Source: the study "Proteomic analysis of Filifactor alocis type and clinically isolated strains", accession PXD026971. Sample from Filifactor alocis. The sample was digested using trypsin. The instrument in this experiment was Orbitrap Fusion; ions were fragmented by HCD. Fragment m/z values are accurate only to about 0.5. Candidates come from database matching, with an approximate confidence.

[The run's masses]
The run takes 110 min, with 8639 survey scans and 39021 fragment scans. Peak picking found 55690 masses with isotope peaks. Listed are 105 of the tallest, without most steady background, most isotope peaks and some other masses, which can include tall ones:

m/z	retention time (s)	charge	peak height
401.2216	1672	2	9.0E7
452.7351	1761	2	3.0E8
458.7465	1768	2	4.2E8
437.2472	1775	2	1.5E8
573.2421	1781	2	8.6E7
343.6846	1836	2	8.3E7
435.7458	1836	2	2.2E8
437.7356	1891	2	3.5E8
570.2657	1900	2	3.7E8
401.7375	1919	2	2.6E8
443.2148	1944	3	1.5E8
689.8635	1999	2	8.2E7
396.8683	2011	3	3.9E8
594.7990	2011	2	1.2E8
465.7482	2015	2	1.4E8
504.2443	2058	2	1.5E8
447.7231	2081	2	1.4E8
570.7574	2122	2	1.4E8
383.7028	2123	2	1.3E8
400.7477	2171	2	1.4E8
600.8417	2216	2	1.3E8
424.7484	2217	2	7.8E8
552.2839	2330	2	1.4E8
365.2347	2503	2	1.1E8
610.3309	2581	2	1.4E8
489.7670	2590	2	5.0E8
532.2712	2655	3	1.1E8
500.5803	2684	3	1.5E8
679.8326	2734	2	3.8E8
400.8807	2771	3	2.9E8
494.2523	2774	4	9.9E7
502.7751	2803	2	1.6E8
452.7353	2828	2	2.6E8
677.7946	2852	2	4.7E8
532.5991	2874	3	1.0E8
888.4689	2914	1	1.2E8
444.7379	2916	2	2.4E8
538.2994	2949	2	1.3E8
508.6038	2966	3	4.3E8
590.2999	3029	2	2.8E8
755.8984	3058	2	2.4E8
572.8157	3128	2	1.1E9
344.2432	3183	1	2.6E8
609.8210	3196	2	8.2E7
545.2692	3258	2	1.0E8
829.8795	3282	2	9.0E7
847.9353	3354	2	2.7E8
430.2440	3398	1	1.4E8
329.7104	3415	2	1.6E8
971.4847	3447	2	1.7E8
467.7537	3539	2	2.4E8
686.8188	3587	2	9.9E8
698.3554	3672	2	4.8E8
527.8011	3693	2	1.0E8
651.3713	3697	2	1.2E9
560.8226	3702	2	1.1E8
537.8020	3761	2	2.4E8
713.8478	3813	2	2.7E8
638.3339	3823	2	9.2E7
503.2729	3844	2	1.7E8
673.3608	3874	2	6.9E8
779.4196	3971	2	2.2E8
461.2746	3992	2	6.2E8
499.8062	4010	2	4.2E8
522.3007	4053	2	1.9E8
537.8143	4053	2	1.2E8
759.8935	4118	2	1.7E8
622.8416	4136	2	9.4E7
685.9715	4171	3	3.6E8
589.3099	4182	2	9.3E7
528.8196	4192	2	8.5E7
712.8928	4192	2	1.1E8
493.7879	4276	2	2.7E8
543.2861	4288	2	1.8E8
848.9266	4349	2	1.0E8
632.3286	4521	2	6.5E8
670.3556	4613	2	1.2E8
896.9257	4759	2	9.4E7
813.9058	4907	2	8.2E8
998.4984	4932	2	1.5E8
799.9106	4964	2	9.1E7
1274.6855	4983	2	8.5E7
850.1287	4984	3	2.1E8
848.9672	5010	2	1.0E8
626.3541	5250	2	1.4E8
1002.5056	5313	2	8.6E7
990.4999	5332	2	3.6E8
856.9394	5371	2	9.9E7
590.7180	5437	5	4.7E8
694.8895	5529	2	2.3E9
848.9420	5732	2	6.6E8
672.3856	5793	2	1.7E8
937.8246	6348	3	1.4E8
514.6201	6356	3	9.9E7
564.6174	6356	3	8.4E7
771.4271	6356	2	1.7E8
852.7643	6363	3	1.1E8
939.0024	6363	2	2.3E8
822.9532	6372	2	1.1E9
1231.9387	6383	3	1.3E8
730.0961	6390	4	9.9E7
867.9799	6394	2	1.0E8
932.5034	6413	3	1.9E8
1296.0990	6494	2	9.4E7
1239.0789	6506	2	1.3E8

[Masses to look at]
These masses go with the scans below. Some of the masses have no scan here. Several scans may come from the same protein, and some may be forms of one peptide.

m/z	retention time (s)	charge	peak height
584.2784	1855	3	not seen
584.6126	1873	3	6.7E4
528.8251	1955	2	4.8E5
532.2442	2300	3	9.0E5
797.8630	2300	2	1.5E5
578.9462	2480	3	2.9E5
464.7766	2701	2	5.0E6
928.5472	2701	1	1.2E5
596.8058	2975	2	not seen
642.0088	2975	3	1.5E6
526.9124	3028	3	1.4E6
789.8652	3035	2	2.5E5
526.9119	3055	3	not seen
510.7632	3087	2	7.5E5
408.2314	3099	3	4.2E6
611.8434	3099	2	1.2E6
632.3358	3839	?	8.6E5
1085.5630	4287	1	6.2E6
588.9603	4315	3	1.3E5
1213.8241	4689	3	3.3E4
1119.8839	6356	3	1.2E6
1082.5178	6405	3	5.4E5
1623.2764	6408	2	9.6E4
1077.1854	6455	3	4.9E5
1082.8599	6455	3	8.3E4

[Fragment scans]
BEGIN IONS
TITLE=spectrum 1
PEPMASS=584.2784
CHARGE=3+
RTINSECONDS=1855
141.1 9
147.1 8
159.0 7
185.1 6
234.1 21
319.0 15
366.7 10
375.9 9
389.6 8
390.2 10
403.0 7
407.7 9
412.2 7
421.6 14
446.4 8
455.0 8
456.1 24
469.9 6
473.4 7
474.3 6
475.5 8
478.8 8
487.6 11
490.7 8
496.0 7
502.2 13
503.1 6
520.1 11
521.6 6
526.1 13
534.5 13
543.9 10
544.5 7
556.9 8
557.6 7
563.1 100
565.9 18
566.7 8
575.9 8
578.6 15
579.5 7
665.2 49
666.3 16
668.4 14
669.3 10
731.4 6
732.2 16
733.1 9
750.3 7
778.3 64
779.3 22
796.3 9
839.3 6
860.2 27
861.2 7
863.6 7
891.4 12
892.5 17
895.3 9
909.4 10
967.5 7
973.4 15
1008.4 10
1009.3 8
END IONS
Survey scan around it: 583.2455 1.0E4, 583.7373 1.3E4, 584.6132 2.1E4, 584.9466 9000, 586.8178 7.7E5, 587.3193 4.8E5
Fragment ions:
m/z 319.0: y3 +GSR
m/z 456.1: y4 +H
m/z 732.2: y6 +M(+15.99)E
m/z 366.7: y6++
m/z 860.2: y7 +Q
m/z 973.4: y8 +L
m/z 487.6: y8++
m/z 543.9: y9++ +I
m/z 502.2: b4
m/z 665.2: b5 +Y
m/z 778.3: b6 +I
m/z 389.6: b6++
m/z 891.4: b7 +L
m/z 446.4: b7++
m/z 421.6: y7-H2O++
m/z 750.3: a6
m/z 578.6: precursor-H2O+++
m/z 666.3: b5 isotope
m/z 733.1: y6 isotope
m/z 779.3: b6 isotope
m/z 861.2: y7 isotope
Leading candidate: RSEEYILQM(+15.99)EHGSR, 0.99
Protein: Iron-only hydrogenase maturation rSAM protein HydG (hydG, D6GSQ0)

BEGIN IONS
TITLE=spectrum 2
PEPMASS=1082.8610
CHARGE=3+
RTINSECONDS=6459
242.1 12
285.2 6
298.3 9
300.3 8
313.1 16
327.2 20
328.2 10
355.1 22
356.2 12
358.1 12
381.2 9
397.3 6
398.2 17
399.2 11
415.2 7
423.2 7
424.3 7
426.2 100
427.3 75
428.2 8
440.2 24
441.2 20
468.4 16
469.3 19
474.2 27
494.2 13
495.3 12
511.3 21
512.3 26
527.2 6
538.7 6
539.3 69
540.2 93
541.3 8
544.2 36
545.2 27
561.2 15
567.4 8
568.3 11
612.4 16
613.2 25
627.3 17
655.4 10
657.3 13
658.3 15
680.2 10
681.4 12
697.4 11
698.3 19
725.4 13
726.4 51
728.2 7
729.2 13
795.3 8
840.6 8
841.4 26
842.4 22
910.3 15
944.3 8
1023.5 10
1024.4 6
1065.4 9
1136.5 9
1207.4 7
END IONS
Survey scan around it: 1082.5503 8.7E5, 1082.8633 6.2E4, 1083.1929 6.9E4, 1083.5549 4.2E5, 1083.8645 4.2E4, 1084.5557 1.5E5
Fragment ions:
m/z 474.2: y4
m/z 561.2: y5 +S
m/z 795.3: y7 +YA
m/z 398.2: y7++
m/z 910.3: y8 +D
m/z 1023.5: y9 +L
m/z 1136.5: y10 +L
m/z 944.3: b9
m/z 544.2: y5-NH3
m/z 426.2: b5-NH3
m/z 539.3: b6-H2O
m/z 540.2: b6-NH3
m/z 415.2: a5
m/z 541.3: b6-NH3 isotope
Leading candidate: SGQIGNVC(+57.02)QPNSLM(+15.99)TLTEYLLDYASPETK with an M+1 precursor, 0.40
Protein: Iron-only hydrogenase maturation rSAM protein HydG (hydG, D6GSQ0), if the peptide is right

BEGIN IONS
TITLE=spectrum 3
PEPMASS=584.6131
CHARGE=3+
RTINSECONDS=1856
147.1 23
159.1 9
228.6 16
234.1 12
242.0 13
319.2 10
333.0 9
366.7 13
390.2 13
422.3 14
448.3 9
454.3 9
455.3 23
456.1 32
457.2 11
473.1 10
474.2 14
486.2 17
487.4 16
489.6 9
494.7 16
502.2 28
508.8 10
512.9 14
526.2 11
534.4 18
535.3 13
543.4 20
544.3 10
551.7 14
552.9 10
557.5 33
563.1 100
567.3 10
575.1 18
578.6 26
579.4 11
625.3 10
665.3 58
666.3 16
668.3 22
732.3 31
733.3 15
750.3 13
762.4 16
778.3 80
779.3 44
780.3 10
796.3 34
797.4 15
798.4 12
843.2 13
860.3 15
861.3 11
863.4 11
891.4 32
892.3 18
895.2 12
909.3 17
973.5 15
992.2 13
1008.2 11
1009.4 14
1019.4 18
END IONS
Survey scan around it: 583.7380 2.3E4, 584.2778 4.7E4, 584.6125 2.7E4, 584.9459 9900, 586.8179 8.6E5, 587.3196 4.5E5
Fragment ions:
m/z 319.2: y3 +GSR
m/z 456.1: y4 +H
m/z 732.3: y6 +M(+15.99)E
m/z 366.7: y6++
m/z 860.3: y7 +Q
m/z 973.5: y8 +L
m/z 625.3: y10++ +YI
m/z 502.2: b4
m/z 665.3: b5 +Y
m/z 778.3: b6 +I
m/z 891.4: b7 +L
m/z 1019.4: b8 +Q
m/z 457.2: y4 isotope
m/z 666.3: b5 isotope
m/z 733.3: y6 isotope
m/z 779.3: b6 isotope
m/z 892.3: b7 isotope
Leading candidate: RSEEYILQM(+15.99)EHGSR with an M+1 precursor, 0.99
Protein: Iron-only hydrogenase maturation rSAM protein HydG (hydG, D6GSQ0)

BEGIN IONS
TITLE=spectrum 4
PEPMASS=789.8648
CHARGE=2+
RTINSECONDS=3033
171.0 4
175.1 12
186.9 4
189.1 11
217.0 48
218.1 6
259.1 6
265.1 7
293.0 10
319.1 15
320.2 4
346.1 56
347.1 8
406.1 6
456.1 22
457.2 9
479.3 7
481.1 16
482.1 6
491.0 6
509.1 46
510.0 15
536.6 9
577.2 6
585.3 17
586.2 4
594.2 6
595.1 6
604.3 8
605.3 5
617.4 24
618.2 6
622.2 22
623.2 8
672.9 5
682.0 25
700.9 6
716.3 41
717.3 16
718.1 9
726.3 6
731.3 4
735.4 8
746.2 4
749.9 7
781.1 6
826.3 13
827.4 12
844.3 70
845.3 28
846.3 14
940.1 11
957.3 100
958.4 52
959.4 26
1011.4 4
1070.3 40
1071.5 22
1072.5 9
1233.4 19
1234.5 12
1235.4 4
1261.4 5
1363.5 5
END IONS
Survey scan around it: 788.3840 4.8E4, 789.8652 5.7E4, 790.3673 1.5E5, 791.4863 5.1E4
Fragment ions:
m/z 175.1: y1 +R
m/z 319.1: y3 +GS
m/z 456.1: y4 +H
m/z 585.3: y5 +E
m/z 716.3: y6 +M
m/z 844.3: y7 +Q
m/z 957.3: y8 +L
m/z 479.3: y8++
m/z 1070.3: y9 +I
m/z 1233.4: y10 +Y
m/z 617.4: y10++
m/z 682.0: y11++ +E
m/z 217.0: b2 +SE
m/z 346.1: b3 +E
m/z 509.1: b4 +Y
m/z 622.2: b5 +I
m/z 826.3: y7-H2O
m/z 672.9: y11-H2O++
m/z 491.0: b4-H2O
m/z 604.3: b5-H2O
m/z 189.1: a2
m/z 481.1: a4
m/z 594.2: a5
m/z 457.2: y4 isotope
m/z 510.0: b4 isotope
m/z 586.2: y5 isotope
m/z 623.2: b5 isotope
m/z 958.4: y8 isotope
m/z 1234.5: y10 isotope
Leading candidate: SEEYILQMEHGSR, 0.99
Protein: Iron-only hydrogenase maturation rSAM protein HydG (hydG, D6GSQ0)

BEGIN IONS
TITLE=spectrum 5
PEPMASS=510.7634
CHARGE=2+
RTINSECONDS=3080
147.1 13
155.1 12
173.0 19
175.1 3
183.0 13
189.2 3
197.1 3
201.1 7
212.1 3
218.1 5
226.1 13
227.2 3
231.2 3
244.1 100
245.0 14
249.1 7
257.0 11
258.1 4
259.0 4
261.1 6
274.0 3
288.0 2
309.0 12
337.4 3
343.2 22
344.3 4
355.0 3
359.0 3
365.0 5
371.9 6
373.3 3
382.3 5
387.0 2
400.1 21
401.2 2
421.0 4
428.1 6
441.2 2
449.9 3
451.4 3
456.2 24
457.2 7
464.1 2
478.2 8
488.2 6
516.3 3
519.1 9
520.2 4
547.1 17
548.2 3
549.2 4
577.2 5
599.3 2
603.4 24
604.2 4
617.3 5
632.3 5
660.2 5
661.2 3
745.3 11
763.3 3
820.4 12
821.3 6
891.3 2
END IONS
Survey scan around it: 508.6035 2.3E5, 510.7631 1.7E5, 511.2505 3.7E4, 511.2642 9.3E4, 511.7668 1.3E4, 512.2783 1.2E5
Fragment ions:
m/z 147.1: y1 +K
m/z 244.1: y2 +P
m/z 343.2: y3 +V
m/z 456.2: y4 +I
m/z 603.4: y5 +F
m/z 763.3: y6 +C(+57.02)
m/z 820.4: y7 +G
m/z 201.1: b2 +EA
m/z 258.1: b3 +G
m/z 226.1: y2-H2O
m/z 745.3: y6-H2O
m/z 183.0: b2-H2O
m/z 400.1: b4-H2O
m/z 547.1: b5-H2O
m/z 660.2: b6-H2O
m/z 173.0: a2
m/z 401.2: b4-H2O isotope
m/z 457.2: y4 isotope
m/z 548.2: b5-H2O isotope
m/z 604.2: y5 isotope
m/z 661.2: b6-H2O isotope
m/z 821.3: y7 isotope
Leading candidate: EAGC(+57.02)FIVPK, 0.99
Protein: Aspartyl/glutamyl-tRNA(Asn/Gln) amidotransferase subunit C (gatC, D6GSC3)

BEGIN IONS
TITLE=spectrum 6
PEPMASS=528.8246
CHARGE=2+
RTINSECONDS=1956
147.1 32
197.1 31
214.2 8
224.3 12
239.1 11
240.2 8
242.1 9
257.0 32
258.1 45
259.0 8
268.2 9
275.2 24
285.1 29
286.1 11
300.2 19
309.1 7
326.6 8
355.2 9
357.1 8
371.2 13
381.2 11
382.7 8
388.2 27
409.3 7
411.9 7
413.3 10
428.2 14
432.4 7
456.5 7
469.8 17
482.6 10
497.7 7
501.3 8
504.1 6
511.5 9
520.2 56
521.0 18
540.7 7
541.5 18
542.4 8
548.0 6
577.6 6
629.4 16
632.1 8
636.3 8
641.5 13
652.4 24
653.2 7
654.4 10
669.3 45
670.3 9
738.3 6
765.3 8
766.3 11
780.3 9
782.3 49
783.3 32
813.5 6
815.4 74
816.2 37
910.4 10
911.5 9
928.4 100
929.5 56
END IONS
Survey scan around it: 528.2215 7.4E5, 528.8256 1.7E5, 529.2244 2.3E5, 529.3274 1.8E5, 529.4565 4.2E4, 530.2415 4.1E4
Fragment ions:
m/z 147.1: y1 +K
m/z 275.2: y2 +Q
m/z 388.2: y3 +I
m/z 501.3: y4 +L
m/z 629.4: y5 +Q
m/z 815.4: y7 +GE
m/z 928.4: y8 +L
m/z 242.1: b2 +KL
m/z 428.2: b4 +GE
m/z 669.3: b6 +QL
m/z 782.3: b7 +I
m/z 910.4: b8 +Q
m/z 257.0: y2-H2O
m/z 652.4: b6-NH3
m/z 765.3: b7-NH3
m/z 214.2: a2
m/z 520.2: precursor-H2O++
m/z 670.3: b6 isotope
m/z 783.3: b7 isotope
m/z 816.2: y7 isotope
m/z 929.5: y8 isotope
Leading candidate: KLGEQLIQK, 0.99
Protein: Iron-only hydrogenase maturation rSAM protein HydG (hydG, D6GSQ0)

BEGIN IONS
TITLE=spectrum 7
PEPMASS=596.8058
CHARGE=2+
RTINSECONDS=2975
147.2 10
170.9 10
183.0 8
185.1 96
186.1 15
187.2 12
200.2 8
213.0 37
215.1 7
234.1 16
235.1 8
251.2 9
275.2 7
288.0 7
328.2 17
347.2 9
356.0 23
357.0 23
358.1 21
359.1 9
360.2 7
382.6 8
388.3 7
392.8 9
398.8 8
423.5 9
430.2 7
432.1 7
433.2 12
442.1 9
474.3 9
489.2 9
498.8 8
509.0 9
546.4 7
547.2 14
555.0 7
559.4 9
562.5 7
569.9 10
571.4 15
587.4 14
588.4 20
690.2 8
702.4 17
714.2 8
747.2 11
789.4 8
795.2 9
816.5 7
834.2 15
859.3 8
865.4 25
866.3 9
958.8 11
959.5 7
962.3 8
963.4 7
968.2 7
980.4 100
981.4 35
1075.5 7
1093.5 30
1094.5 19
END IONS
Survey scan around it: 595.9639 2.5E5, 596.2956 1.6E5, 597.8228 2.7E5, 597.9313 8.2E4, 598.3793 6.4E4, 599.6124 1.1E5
Fragment ions:
m/z 147.2: y1 +K
m/z 234.1: y2 +S
m/z 347.2: y3 +L
m/z 571.4: y5 +SH
m/z 702.4: y6 +M
m/z 865.4: y7 +Y
m/z 433.2: y7++
m/z 980.4: y8 +D
m/z 1093.5: y9 +L
m/z 547.2: y9++
m/z 213.0: b2 +VL
m/z 328.2: b3 +D
m/z 959.5: b8
m/z 1075.5: y9-H2O
m/z 185.1: a2
m/z 866.3: y7 isotope
m/z 981.4: y8 isotope
m/z 1094.5: y9 isotope
Leading candidate: VLDYMSHLSK, 0.99
Protein: Aspartyl/glutamyl-tRNA(Asn/Gln) amidotransferase subunit C (gatC, D6GSC3)

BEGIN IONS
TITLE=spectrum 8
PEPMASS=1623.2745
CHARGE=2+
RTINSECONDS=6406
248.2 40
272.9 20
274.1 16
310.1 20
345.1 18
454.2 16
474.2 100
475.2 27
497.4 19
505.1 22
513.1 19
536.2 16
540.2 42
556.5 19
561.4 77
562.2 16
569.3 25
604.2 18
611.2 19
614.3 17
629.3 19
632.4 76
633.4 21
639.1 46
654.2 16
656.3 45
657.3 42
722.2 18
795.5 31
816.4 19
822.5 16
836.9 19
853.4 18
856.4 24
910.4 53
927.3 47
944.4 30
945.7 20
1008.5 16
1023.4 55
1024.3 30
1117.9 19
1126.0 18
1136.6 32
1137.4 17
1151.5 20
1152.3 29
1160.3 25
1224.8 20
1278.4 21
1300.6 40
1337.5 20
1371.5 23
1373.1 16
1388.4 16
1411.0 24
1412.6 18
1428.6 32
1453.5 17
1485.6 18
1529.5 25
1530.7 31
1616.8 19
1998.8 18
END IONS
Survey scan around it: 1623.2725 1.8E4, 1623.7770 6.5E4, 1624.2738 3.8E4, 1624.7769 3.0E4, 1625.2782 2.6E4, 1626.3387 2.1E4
Fragment ions:
m/z 248.2: y2 +TK
m/z 474.2: y4 +PE
m/z 561.4: y5 +S
m/z 632.4: y6 +A
m/z 795.5: y7 +Y
m/z 910.4: y8 +D
m/z 1023.4: y9 +L
m/z 1136.6: y10 +L
m/z 1428.6: y12 +EY
m/z 1529.5: y13 +T
m/z 1151.5: y20++
m/z 272.9: b3 +SGQ
m/z 656.3: b7
m/z 816.4: b8 +C(+57.02)
m/z 944.4: b9 +Q
m/z 614.3: y6-H2O
m/z 540.2: b6-NH3
m/z 927.3: b9-NH3
m/z 1337.5: b13-H2O
m/z 1485.6: b14-NH3
m/z 475.2: y4 isotope
m/z 633.4: y6 isotope
Leading candidate: SGQIGNVC(+57.02)QPNSLM(+15.99)TLTEYLLDYASPETK, 0.99
Protein: Iron-only hydrogenase maturation rSAM protein HydG (hydG, D6GSQ0)

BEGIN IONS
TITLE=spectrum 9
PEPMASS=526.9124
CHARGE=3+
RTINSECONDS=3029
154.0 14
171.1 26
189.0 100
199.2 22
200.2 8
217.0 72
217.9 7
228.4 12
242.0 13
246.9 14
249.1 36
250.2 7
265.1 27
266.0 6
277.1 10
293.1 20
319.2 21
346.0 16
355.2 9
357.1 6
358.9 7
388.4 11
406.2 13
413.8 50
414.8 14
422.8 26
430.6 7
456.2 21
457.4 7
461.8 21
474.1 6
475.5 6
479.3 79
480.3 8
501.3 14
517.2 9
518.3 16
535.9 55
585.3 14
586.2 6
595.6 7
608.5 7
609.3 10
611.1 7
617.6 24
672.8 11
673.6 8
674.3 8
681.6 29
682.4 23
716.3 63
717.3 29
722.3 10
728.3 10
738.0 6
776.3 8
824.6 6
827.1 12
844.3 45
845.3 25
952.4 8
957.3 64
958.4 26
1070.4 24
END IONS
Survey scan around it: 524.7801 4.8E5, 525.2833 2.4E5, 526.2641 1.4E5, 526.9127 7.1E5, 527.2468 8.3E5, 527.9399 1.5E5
Same neutral mass as scan 4, at another charge and at about the same time. Recurring here: scan 4's y5, y6, y7, y8, y8++, y9, y10++ and y11++.
Fragment ions:
m/z 319.2: y3 +GSR
m/z 456.2: y4 +H
m/z 585.3: y5 +E
m/z 293.1: y5++
m/z 716.3: y6 +M
m/z 358.9: y6++
m/z 844.3: y7 +Q
m/z 422.8: y7++
m/z 957.3: y8 +L
m/z 479.3: y8++
m/z 1070.4: y9 +I
m/z 535.9: y9++
m/z 617.6: y10++ +Y
m/z 681.6: y11++ +E
m/z 217.0: b2 +SE
m/z 346.0: b3 +E
m/z 413.8: y7-H2O++
m/z 672.8: y11-H2O++
m/z 189.0: a2
m/z 586.2: y5 isotope
m/z 717.3: y6 isotope
m/z 845.3: y7 isotope
m/z 958.4: y8 isotope
Leading candidate: SEEYILQMEHGSR, 0.99
Protein: Iron-only hydrogenase maturation rSAM protein HydG (hydG, D6GSQ0)

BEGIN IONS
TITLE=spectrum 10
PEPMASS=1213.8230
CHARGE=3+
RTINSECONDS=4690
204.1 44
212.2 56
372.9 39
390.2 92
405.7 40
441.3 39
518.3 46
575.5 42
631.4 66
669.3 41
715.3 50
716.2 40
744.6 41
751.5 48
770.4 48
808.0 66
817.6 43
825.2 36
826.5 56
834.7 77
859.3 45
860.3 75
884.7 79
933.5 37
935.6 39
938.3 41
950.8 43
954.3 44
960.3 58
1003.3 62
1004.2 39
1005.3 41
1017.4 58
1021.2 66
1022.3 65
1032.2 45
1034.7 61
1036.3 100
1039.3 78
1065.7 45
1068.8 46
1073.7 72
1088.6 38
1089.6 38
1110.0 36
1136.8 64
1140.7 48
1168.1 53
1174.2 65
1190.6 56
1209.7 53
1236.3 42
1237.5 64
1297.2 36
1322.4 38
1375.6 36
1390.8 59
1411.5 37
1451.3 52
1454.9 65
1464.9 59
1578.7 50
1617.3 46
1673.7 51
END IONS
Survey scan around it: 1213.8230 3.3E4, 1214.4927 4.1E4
Fragment ions: none made
Leading candidate: unassigned

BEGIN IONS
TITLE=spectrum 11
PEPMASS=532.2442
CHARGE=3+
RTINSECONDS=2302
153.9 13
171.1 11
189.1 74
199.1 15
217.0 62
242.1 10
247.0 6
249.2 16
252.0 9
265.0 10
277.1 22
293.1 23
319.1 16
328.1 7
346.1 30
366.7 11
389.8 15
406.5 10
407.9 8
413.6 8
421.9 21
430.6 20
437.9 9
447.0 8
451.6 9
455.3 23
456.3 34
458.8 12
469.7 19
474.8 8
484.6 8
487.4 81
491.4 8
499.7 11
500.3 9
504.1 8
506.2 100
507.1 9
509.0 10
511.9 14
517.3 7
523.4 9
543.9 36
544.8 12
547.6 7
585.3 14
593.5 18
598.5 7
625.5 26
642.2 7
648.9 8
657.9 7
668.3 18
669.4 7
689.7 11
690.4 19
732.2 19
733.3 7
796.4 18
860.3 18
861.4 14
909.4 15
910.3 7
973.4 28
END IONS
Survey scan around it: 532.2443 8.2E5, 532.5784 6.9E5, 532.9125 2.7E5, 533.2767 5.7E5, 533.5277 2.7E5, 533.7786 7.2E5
Compared with scan 9, this peptide measures about 16.00 Da heavier. Recurring here: that scan's b2, b3, y3, y4, y5 and y5++. Moved by the same mass, divided by the ion's charge: scan 9's y6 to 732.2, y6++ to 366.7, y7 to 860.3, y7++ to 430.6, y8 to 973.4.
Fragment ions:
m/z 319.1: y3 +GSR
m/z 456.3: y4 +H
m/z 585.3: y5 +E
m/z 293.1: y5++
m/z 732.2: y6 +M(+15.99)
m/z 366.7: y6++
m/z 860.3: y7 +Q
m/z 430.6: y7++
m/z 973.4: y8 +L
m/z 487.4: y8++
m/z 543.9: y9++ +I
m/z 625.5: y10++ +Y
m/z 689.7: y11++ +E
m/z 217.0: b2 +SE
m/z 346.1: b3 +E
m/z 506.2: b8++
m/z 328.1: b3-H2O
m/z 189.1: a2
m/z 733.3: y6 isotope
Leading candidate: SEEYILQM(+15.99)EHGSR, 0.99
Protein: Iron-only hydrogenase maturation rSAM protein HydG (hydG, D6GSQ0)

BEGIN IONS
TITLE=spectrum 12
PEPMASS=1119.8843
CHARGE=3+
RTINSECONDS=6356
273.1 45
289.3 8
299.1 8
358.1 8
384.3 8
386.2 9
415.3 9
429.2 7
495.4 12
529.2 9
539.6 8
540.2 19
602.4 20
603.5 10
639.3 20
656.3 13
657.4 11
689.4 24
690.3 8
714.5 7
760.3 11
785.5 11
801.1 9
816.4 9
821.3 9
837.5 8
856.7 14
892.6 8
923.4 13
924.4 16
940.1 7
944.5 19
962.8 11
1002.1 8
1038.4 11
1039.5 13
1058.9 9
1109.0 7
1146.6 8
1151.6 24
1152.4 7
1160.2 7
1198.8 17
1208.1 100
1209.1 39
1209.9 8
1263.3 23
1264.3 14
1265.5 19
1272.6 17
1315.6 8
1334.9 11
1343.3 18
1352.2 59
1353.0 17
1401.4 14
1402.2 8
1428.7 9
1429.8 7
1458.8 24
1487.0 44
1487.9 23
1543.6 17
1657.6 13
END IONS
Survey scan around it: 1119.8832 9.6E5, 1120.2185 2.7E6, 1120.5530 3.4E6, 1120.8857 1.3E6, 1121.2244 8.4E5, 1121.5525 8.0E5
Against scan 8, this peptide measures about 112.10 Da heavier. Recurring here: that scan's b3, b7, b8 and b9.
Fragment ions:
m/z 602.4: y5
m/z 689.4: y6 +S
m/z 760.3: y7 +A
m/z 923.4: y8 +Y
m/z 1151.6: y10 +LD
m/z 714.5: y12++ +YL
m/z 1002.1: y17++
m/z 1058.9: y18++ +L
m/z 1208.1: y21++ +PNS
m/z 1401.4: y24++ +VC(+57.02)Q
m/z 1487.0: y26++ +GN
m/z 1543.6: y27++ +I
m/z 273.1: b3 +SGQ
m/z 386.2: b4 +I
m/z 656.3: b7 +GNV
m/z 816.4: b8 +C(+57.02)
m/z 944.5: b9 +Q
m/z 1198.8: y21-H2O++
m/z 540.2: b6-NH3
m/z 639.3: b7-NH3
m/z 785.5: b15-H2O++
m/z 892.6: b17-H2O++
m/z 529.2: a6
m/z 1038.4: y9 or b19-H2O++
m/z 603.5: y5 isotope
m/z 690.3: y6 isotope
m/z 1152.4: y10 isotope
Leading candidate: SGQIGNVC(+57.02)QPNSLMTLTEYLLDYASPETKK, 0.99
Protein: Iron-only hydrogenase maturation rSAM protein HydG (hydG, D6GSQ0)

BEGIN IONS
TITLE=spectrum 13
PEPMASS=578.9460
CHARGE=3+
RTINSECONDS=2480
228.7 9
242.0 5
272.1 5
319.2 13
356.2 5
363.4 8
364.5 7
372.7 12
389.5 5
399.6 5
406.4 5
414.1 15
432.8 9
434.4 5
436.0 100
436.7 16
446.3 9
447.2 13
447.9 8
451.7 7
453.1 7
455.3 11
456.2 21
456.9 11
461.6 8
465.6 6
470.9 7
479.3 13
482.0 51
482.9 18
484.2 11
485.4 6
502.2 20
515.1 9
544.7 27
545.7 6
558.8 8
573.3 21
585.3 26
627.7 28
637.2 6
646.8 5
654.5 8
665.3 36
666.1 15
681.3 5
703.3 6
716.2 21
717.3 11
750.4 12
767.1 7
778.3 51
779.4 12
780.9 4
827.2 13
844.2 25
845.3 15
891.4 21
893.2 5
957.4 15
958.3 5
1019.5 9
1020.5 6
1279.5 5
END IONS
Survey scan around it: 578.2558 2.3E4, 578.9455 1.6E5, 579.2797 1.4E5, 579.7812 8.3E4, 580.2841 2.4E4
Relative to scan 1, the neutral mass is about 16.00 Da lighter. The peaks in common include scan 1's b4, b5, b6, b7, b7++, y3 and y4. Shifted by that mass, divided by the ion's charge: that scan's y6 to 716.2, y7 to 844.2, y8 to 957.4, y8++ to 479.3.
Fragment ions:
m/z 319.2: y3 +GSR
m/z 456.2: y4 +H
m/z 228.7: y4++
m/z 585.3: y5 +E
m/z 716.2: y6 +M
m/z 844.2: y7 +Q
m/z 957.4: y8 +L
m/z 479.3: y8++
m/z 502.2: b4
m/z 665.3: b5 +Y
m/z 778.3: b6 +I
m/z 891.4: b7 +L
m/z 446.3: b7++
m/z 1019.5: b8 +Q
m/z 1279.5: b10 +ME
m/z 356.2: b3-NH3
m/z 484.2: b4-H2O
m/z 637.2: a5
m/z 573.3: precursor-H2O+++
m/z 666.1: b5 isotope
m/z 717.3: y6 isotope
m/z 779.4: b6 isotope
m/z 845.3: y7 isotope
m/z 958.3: y8 isotope
m/z 1020.5: b8 isotope
Leading candidate: RSEEYILQMEHGSR, 0.99
Protein: Iron-only hydrogenase maturation rSAM protein HydG (hydG, D6GSQ0)

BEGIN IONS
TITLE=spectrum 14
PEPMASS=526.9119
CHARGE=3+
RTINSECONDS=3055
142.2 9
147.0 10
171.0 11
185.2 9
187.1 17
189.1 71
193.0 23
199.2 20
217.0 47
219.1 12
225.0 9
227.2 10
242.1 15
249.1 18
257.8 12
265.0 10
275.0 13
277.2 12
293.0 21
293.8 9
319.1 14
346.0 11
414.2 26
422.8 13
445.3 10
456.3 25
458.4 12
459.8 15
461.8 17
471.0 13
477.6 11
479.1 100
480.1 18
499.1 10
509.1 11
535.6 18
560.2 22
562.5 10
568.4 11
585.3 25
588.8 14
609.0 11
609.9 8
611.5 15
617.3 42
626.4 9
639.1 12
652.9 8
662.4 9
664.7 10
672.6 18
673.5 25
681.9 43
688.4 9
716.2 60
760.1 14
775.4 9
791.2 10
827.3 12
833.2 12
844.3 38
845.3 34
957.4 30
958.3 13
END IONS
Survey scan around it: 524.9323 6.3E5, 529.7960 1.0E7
Same neutral mass as scan 4, in a different charge state and at about the same time. Recurring here: scan 4's y4, y5, y6, y7, y8, y8++, y10++ and y11++.
Fragment ions:
m/z 319.1: y3 +GSR
m/z 456.3: y4 +H
m/z 585.3: y5 +E
m/z 716.2: y6 +M
m/z 844.3: y7 +Q
m/z 422.8: y7++
m/z 957.4: y8 +L
m/z 479.1: y8++
m/z 617.3: y10++ +YI
m/z 681.9: y11++ +E
m/z 217.0: b2 +SE
m/z 346.0: b3 +E
m/z 509.1: b4 +Y
m/z 562.5: b9++
m/z 827.3: y7-NH3
m/z 189.1: a2
m/z 958.3: y8 isotope
Leading candidate: SEEYILQMEHGSR, 0.99
Protein: Iron-only hydrogenase maturation rSAM protein HydG (hydG, D6GSQ0)

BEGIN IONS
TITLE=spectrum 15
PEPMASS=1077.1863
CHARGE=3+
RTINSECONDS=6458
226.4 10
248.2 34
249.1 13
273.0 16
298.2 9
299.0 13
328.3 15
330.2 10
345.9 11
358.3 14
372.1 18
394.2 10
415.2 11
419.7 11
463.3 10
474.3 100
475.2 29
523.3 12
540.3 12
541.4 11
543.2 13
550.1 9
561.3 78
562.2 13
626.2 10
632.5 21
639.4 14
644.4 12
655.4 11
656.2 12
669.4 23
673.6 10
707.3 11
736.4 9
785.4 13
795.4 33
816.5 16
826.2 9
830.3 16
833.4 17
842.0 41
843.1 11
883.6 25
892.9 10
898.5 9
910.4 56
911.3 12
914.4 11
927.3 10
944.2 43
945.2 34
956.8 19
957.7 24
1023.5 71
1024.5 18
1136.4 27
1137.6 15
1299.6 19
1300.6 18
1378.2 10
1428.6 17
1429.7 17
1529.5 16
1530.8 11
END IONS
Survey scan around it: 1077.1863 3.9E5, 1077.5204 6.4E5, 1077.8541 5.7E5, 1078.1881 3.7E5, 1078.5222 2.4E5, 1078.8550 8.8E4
Against scan 8, this peptide measures about 16.00 Da lighter. The peaks in common include scan 8's y5, y6, y7, y8, y9, y10, y12 and y13.
Fragment ions:
m/z 248.2: y2 +TK
m/z 474.3: y4 +PE
m/z 561.3: y5 +S
m/z 632.5: y6 +A
m/z 795.4: y7 +Y
m/z 910.4: y8 +D
m/z 1023.5: y9 +L
m/z 1136.4: y10 +L
m/z 1428.6: y12 +EY
m/z 1529.5: y13 +T
m/z 273.0: b3 +SGQ
m/z 656.2: b7
m/z 816.5: b8 +C(+57.02)
m/z 944.2: b9 +Q
m/z 543.2: y5-H2O
m/z 639.4: b7-NH3
m/z 927.3: b9-NH3
m/z 785.4: b15-H2O++
m/z 842.0: b16-H2O++
m/z 415.2: a5
m/z 1299.6: y11 or b23++
m/z 475.2: y4 isotope
m/z 562.2: y5 isotope
m/z 911.3: y8 isotope
m/z 1024.5: y9 isotope
m/z 1137.6: y10 isotope
m/z 1429.7: y12 isotope
Leading candidate: SGQIGNVC(+57.02)QPNSLMTLTEYLLDYASPETK, 0.99
Protein: Iron-only hydrogenase maturation rSAM protein HydG (hydG, D6GSQ0)

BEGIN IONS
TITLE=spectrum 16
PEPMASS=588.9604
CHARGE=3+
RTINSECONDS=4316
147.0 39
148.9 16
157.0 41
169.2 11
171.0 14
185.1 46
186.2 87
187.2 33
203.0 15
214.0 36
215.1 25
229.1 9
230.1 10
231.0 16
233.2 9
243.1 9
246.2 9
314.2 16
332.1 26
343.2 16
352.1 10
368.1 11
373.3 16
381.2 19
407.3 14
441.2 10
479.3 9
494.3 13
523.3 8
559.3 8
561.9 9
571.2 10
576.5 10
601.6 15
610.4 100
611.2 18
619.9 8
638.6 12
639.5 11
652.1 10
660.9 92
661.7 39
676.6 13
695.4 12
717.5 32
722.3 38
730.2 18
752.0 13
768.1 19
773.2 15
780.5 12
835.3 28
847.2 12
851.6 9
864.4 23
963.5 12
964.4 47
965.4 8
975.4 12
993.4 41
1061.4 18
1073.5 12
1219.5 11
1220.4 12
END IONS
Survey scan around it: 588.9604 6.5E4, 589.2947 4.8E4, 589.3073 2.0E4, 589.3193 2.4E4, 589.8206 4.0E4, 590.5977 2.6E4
Fragment ions:
m/z 147.0: y1 +K
m/z 373.3: y3 +IL
m/z 561.9: y9++
m/z 1219.5: y10 +P
m/z 610.4: y10++
m/z 407.3: y10+++
m/z 660.9: y11++ +T
m/z 717.5: y12++ +I
m/z 768.1: y13++ +T
m/z 231.0: b2 +DD
m/z 332.1: b3 +T
m/z 730.2: b7
m/z 243.1: y2-NH3
m/z 203.0: a2
Leading candidate: DDTITPSFDREDILK, 0.99
Protein: Aspartyl/glutamyl-tRNA(Asn/Gln) amidotransferase subunit C (gatC, D6GSC3)

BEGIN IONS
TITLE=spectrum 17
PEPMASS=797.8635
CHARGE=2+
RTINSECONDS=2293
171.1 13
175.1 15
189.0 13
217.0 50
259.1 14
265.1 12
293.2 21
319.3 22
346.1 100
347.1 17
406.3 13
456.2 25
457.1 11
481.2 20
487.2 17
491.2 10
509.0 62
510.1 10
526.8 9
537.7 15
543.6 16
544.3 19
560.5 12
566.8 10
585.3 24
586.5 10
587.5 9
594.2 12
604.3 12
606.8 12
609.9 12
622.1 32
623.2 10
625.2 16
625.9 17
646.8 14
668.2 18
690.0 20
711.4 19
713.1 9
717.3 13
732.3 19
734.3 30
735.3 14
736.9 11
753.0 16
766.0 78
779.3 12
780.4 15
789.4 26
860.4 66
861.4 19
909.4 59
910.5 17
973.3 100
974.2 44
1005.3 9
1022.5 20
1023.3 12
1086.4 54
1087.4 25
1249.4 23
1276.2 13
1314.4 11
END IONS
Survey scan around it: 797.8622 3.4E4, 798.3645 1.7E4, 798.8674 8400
The same neutral mass as scan 11, at another charge and at about the same time. The peaks in common include scan 11's y4, y5, y6, y7, y8, y8++, y10++ and y11++.
Fragment ions:
m/z 175.1: y1 +R
m/z 319.3: y3 +GS
m/z 456.2: y4 +H
m/z 585.3: y5 +E
m/z 732.3: y6 +M(+15.99)
m/z 860.4: y7 +Q
m/z 973.3: y8 +L
m/z 487.2: y8++
m/z 1086.4: y9 +I
m/z 1249.4: y10 +Y
m/z 625.2: y10++
m/z 690.0: y11++ +E
m/z 217.0: b2 +SE
m/z 346.1: b3 +E
m/z 509.0: b4 +Y
m/z 622.1: b5 +I
m/z 491.2: b4-H2O
m/z 604.3: b5-H2O
m/z 717.3: b6-H2O
m/z 189.0: a2
m/z 481.2: a4
m/z 594.2: a5
m/z 510.1: b4 isotope
m/z 586.5: y5 isotope
m/z 623.2: b5 isotope
m/z 861.4: y7 isotope
m/z 974.2: y8 isotope
m/z 1087.4: y9 isotope
Leading candidate: SEEYILQM(+15.99)EHGSR, 0.99
Protein: Iron-only hydrogenase maturation rSAM protein HydG (hydG, D6GSQ0)

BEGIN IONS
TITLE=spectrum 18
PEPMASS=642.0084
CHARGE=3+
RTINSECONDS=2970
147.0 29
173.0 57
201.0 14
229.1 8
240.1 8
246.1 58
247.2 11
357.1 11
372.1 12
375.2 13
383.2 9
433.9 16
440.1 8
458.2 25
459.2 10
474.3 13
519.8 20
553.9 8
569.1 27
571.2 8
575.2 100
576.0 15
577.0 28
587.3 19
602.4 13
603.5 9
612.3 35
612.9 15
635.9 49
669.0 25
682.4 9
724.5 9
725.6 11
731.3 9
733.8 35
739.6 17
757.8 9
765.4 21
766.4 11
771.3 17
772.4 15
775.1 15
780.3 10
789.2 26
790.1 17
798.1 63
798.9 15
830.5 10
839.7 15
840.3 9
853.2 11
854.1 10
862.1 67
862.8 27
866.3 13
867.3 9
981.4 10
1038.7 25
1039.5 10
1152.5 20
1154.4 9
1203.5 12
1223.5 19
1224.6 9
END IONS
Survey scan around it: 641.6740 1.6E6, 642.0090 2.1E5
Fragment ions: none made
Leading candidate: not identified

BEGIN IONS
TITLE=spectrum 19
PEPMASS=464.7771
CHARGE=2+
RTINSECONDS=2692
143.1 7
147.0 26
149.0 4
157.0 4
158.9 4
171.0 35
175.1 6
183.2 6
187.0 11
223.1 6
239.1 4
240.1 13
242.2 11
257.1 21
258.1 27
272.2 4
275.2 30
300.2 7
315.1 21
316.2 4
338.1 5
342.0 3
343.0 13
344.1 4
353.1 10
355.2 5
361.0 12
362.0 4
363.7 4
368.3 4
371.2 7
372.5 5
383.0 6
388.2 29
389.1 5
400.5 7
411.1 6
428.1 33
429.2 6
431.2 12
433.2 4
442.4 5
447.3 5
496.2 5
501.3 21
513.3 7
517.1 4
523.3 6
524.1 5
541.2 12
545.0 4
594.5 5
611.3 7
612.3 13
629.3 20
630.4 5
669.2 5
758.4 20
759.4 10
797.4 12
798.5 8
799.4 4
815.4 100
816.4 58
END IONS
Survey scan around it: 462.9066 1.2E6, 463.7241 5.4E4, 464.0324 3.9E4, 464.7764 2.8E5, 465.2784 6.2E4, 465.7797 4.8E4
Relative to scan 6, this peptide measures about 128.10 Da lighter. Recurring here: scan 6's y1, y2, y3, y4, y5 and y7. Moved by the same mass: scan 6's b4 to 300.2 (b3 here), b6 to 541.2 (b5 here).
Fragment ions:
m/z 147.0: y1 +K
m/z 275.2: y2 +Q
m/z 388.2: y3 +I
m/z 501.3: y4 +L
m/z 629.3: y5 +Q
m/z 315.1: y5++
m/z 758.4: y6 +E
m/z 815.4: y7 +G
m/z 171.0: b2 +LG
m/z 300.2: b3 +E
m/z 428.1: b4 +Q
m/z 541.2: b5 +L
m/z 257.1: y2-H2O
m/z 258.1: y2-NH3
m/z 611.3: y5-H2O
m/z 612.3: y5-NH3
m/z 797.4: y7-H2O
m/z 411.1: b4-NH3
m/z 143.1: a2
m/z 272.2: a3
m/z 389.1: y3 isotope
m/z 429.2: b4 isotope
m/z 630.4: y5 isotope
m/z 759.4: y6 isotope
m/z 816.4: y7 isotope
Leading candidate: LGEQLIQK, 0.99
Protein: Iron-only hydrogenase maturation rSAM protein HydG (hydG, D6GSQ0)

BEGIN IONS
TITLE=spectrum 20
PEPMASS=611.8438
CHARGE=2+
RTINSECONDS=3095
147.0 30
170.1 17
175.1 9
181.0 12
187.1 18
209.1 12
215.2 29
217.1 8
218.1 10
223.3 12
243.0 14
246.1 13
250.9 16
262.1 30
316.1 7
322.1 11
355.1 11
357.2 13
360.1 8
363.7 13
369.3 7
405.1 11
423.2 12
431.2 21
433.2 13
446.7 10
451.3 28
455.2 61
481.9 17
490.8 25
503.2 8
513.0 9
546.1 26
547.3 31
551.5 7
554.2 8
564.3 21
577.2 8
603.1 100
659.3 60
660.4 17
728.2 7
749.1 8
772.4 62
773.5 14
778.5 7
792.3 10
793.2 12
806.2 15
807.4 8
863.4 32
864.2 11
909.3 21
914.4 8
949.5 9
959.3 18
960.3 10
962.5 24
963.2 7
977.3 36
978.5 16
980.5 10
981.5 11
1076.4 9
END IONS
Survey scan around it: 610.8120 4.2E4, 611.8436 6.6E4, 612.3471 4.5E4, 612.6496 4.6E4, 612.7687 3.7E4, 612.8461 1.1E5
Fragment ions:
m/z 147.0: y1 +K
m/z 246.1: y2 +V
m/z 360.1: y3 +N
m/z 431.2: y4 +A
m/z 659.3: y6 +LD
m/z 772.4: y7 +I
m/z 909.3: y8 +H
m/z 455.2: y8++
m/z 980.5: y9 +A
m/z 490.8: y9++
m/z 547.3: y10++ +L
m/z 243.0: b2 +EL
m/z 451.3: b4 +AH
m/z 564.3: b5 +I
m/z 792.3: b7 +LD
m/z 863.4: b8 +A
m/z 977.3: b9 +N
m/z 1076.4: b10 +V
m/z 962.5: y9-H2O
m/z 433.2: b4-H2O
m/z 959.3: b9-H2O
m/z 215.2: a2
m/z 423.2: a4
m/z 546.1: y5 or b5-H2O
m/z 603.1: precursor-H2O++
m/z 660.4: y6 isotope
m/z 773.5: y7 isotope
m/z 864.2: b8 isotope
m/z 960.3: b9-H2O isotope
m/z 978.5: b9 isotope
Leading candidate: ELAHILDANVK, 0.99
Protein: Iron-only hydrogenase maturation rSAM protein HydG (hydG, D6GSQ0)

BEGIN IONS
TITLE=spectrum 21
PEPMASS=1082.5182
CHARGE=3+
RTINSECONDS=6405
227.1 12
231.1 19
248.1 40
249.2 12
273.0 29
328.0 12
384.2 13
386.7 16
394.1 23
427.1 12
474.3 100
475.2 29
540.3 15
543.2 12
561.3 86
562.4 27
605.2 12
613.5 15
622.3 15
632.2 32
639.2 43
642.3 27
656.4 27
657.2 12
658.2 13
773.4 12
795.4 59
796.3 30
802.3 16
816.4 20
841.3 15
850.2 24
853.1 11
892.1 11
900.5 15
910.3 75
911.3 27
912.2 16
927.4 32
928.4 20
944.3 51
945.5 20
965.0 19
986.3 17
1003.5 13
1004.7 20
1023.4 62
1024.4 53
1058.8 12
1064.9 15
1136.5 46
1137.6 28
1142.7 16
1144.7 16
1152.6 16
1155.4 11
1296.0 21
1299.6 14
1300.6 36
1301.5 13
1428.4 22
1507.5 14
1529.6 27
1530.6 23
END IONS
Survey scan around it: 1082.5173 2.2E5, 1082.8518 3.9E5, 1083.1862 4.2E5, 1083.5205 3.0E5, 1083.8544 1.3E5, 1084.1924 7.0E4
The same neutral mass as scan 8, at another charge and at about the same time. Shared peaks include that scan's y5, y6, y7, y8, y9, y10, y12 and y13.
Fragment ions:
m/z 248.1: y2 +TK
m/z 474.3: y4 +PE
m/z 561.3: y5 +S
m/z 632.2: y6 +A
m/z 795.4: y7 +Y
m/z 910.3: y8 +D
m/z 1023.4: y9 +L
m/z 1136.5: y10 +L
m/z 1299.6: y11 +Y
m/z 1428.4: y12 +E
m/z 1529.6: y13 +T
m/z 1296.0: y22++
m/z 273.0: b3 +SGQ
m/z 656.4: b7
m/z 816.4: b8 +C(+57.02)
m/z 944.3: b9 +Q
m/z 1155.4: b11 +PN
m/z 802.3: b15++
m/z 231.1: y2-NH3
m/z 543.2: y5-H2O
m/z 1142.7: y20-H2O++
m/z 639.2: b7-NH3
m/z 927.4: b9-NH3
m/z 900.5: b17-H2O++
m/z 965.0: b18-H2O++
m/z 475.2: y4 isotope
m/z 562.4: y5 isotope
m/z 657.2: b7 isotope
m/z 796.3: y7 isotope
m/z 911.3: y8 isotope
m/z 928.4: b9-NH3 isotope
m/z 945.5: b9 isotope
m/z 1137.6: y10 isotope
m/z 1530.6: y13 isotope
Leading candidate: SGQIGNVC(+57.02)QPNSLM(+15.99)TLTEYLLDYASPETK, 0.99
Protein: Iron-only hydrogenase maturation rSAM protein HydG (hydG, D6GSQ0)

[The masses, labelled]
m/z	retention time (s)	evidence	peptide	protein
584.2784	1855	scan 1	RSEEYILQM(+15.99)EHGSR	hydG
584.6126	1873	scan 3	RSEEYILQM(+15.99)EHGSR with an M+1 precursor	hydG
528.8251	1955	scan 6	KLGEQLIQK	hydG
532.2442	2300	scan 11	SEEYILQM(+15.99)EHGSR	hydG
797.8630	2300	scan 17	SEEYILQM(+15.99)EHGSR	hydG
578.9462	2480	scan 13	RSEEYILQMEHGSR	hydG
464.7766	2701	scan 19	LGEQLIQK	hydG
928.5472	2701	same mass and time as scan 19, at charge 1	LGEQLIQK	hydG
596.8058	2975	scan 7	VLDYMSHLSK	gatC
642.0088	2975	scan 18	unknown	-
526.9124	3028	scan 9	SEEYILQMEHGSR	hydG
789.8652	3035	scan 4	SEEYILQMEHGSR	hydG
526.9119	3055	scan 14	SEEYILQMEHGSR	hydG
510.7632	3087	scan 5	EAGC(+57.02)FIVPK	gatC
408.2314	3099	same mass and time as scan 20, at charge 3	ELAHILDANVK	hydG
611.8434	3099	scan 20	ELAHILDANVK	hydG
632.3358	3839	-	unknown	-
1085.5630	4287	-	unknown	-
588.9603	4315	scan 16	DDTITPSFDREDILK	gatC
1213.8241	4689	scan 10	unknown	-
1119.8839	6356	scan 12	SGQIGNVC(+57.02)QPNSLMTLTEYLLDYASPETKK	hydG
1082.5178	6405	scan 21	SGQIGNVC(+57.02)QPNSLM(+15.99)TLTEYLLDYASPETK	hydG
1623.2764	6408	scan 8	SGQIGNVC(+57.02)QPNSLM(+15.99)TLTEYLLDYASPETK	hydG
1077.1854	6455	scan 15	SGQIGNVC(+57.02)QPNSLMTLTEYLLDYASPETK	hydG
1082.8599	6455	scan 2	SGQIGNVC(+57.02)QPNSLM(+15.99)TLTEYLLDYASPETK with an M+1 precursor (only a guess)	hydG, if the peptide is right

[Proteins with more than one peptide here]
- Scans 1, 3, 4, 6, 8, 9, 11, 12, 13, 14, 15, 17, 19, 20 and 21: 7 peptides of Iron-only hydrogenase maturation rSAM protein HydG (hydG, D6GSQ0). These scans cover residues 407-455 and 457-470 of its 474 residues. Scan 2 may belong here too.
- Scans 5, 7 and 16: 3 peptides of Aspartyl/glutamyl-tRNA(Asn/Gln) amidotransferase subunit C (gatC, D6GSC3). These scans cover residues 7-16, 64-78 and 84-92 of its 95 residues.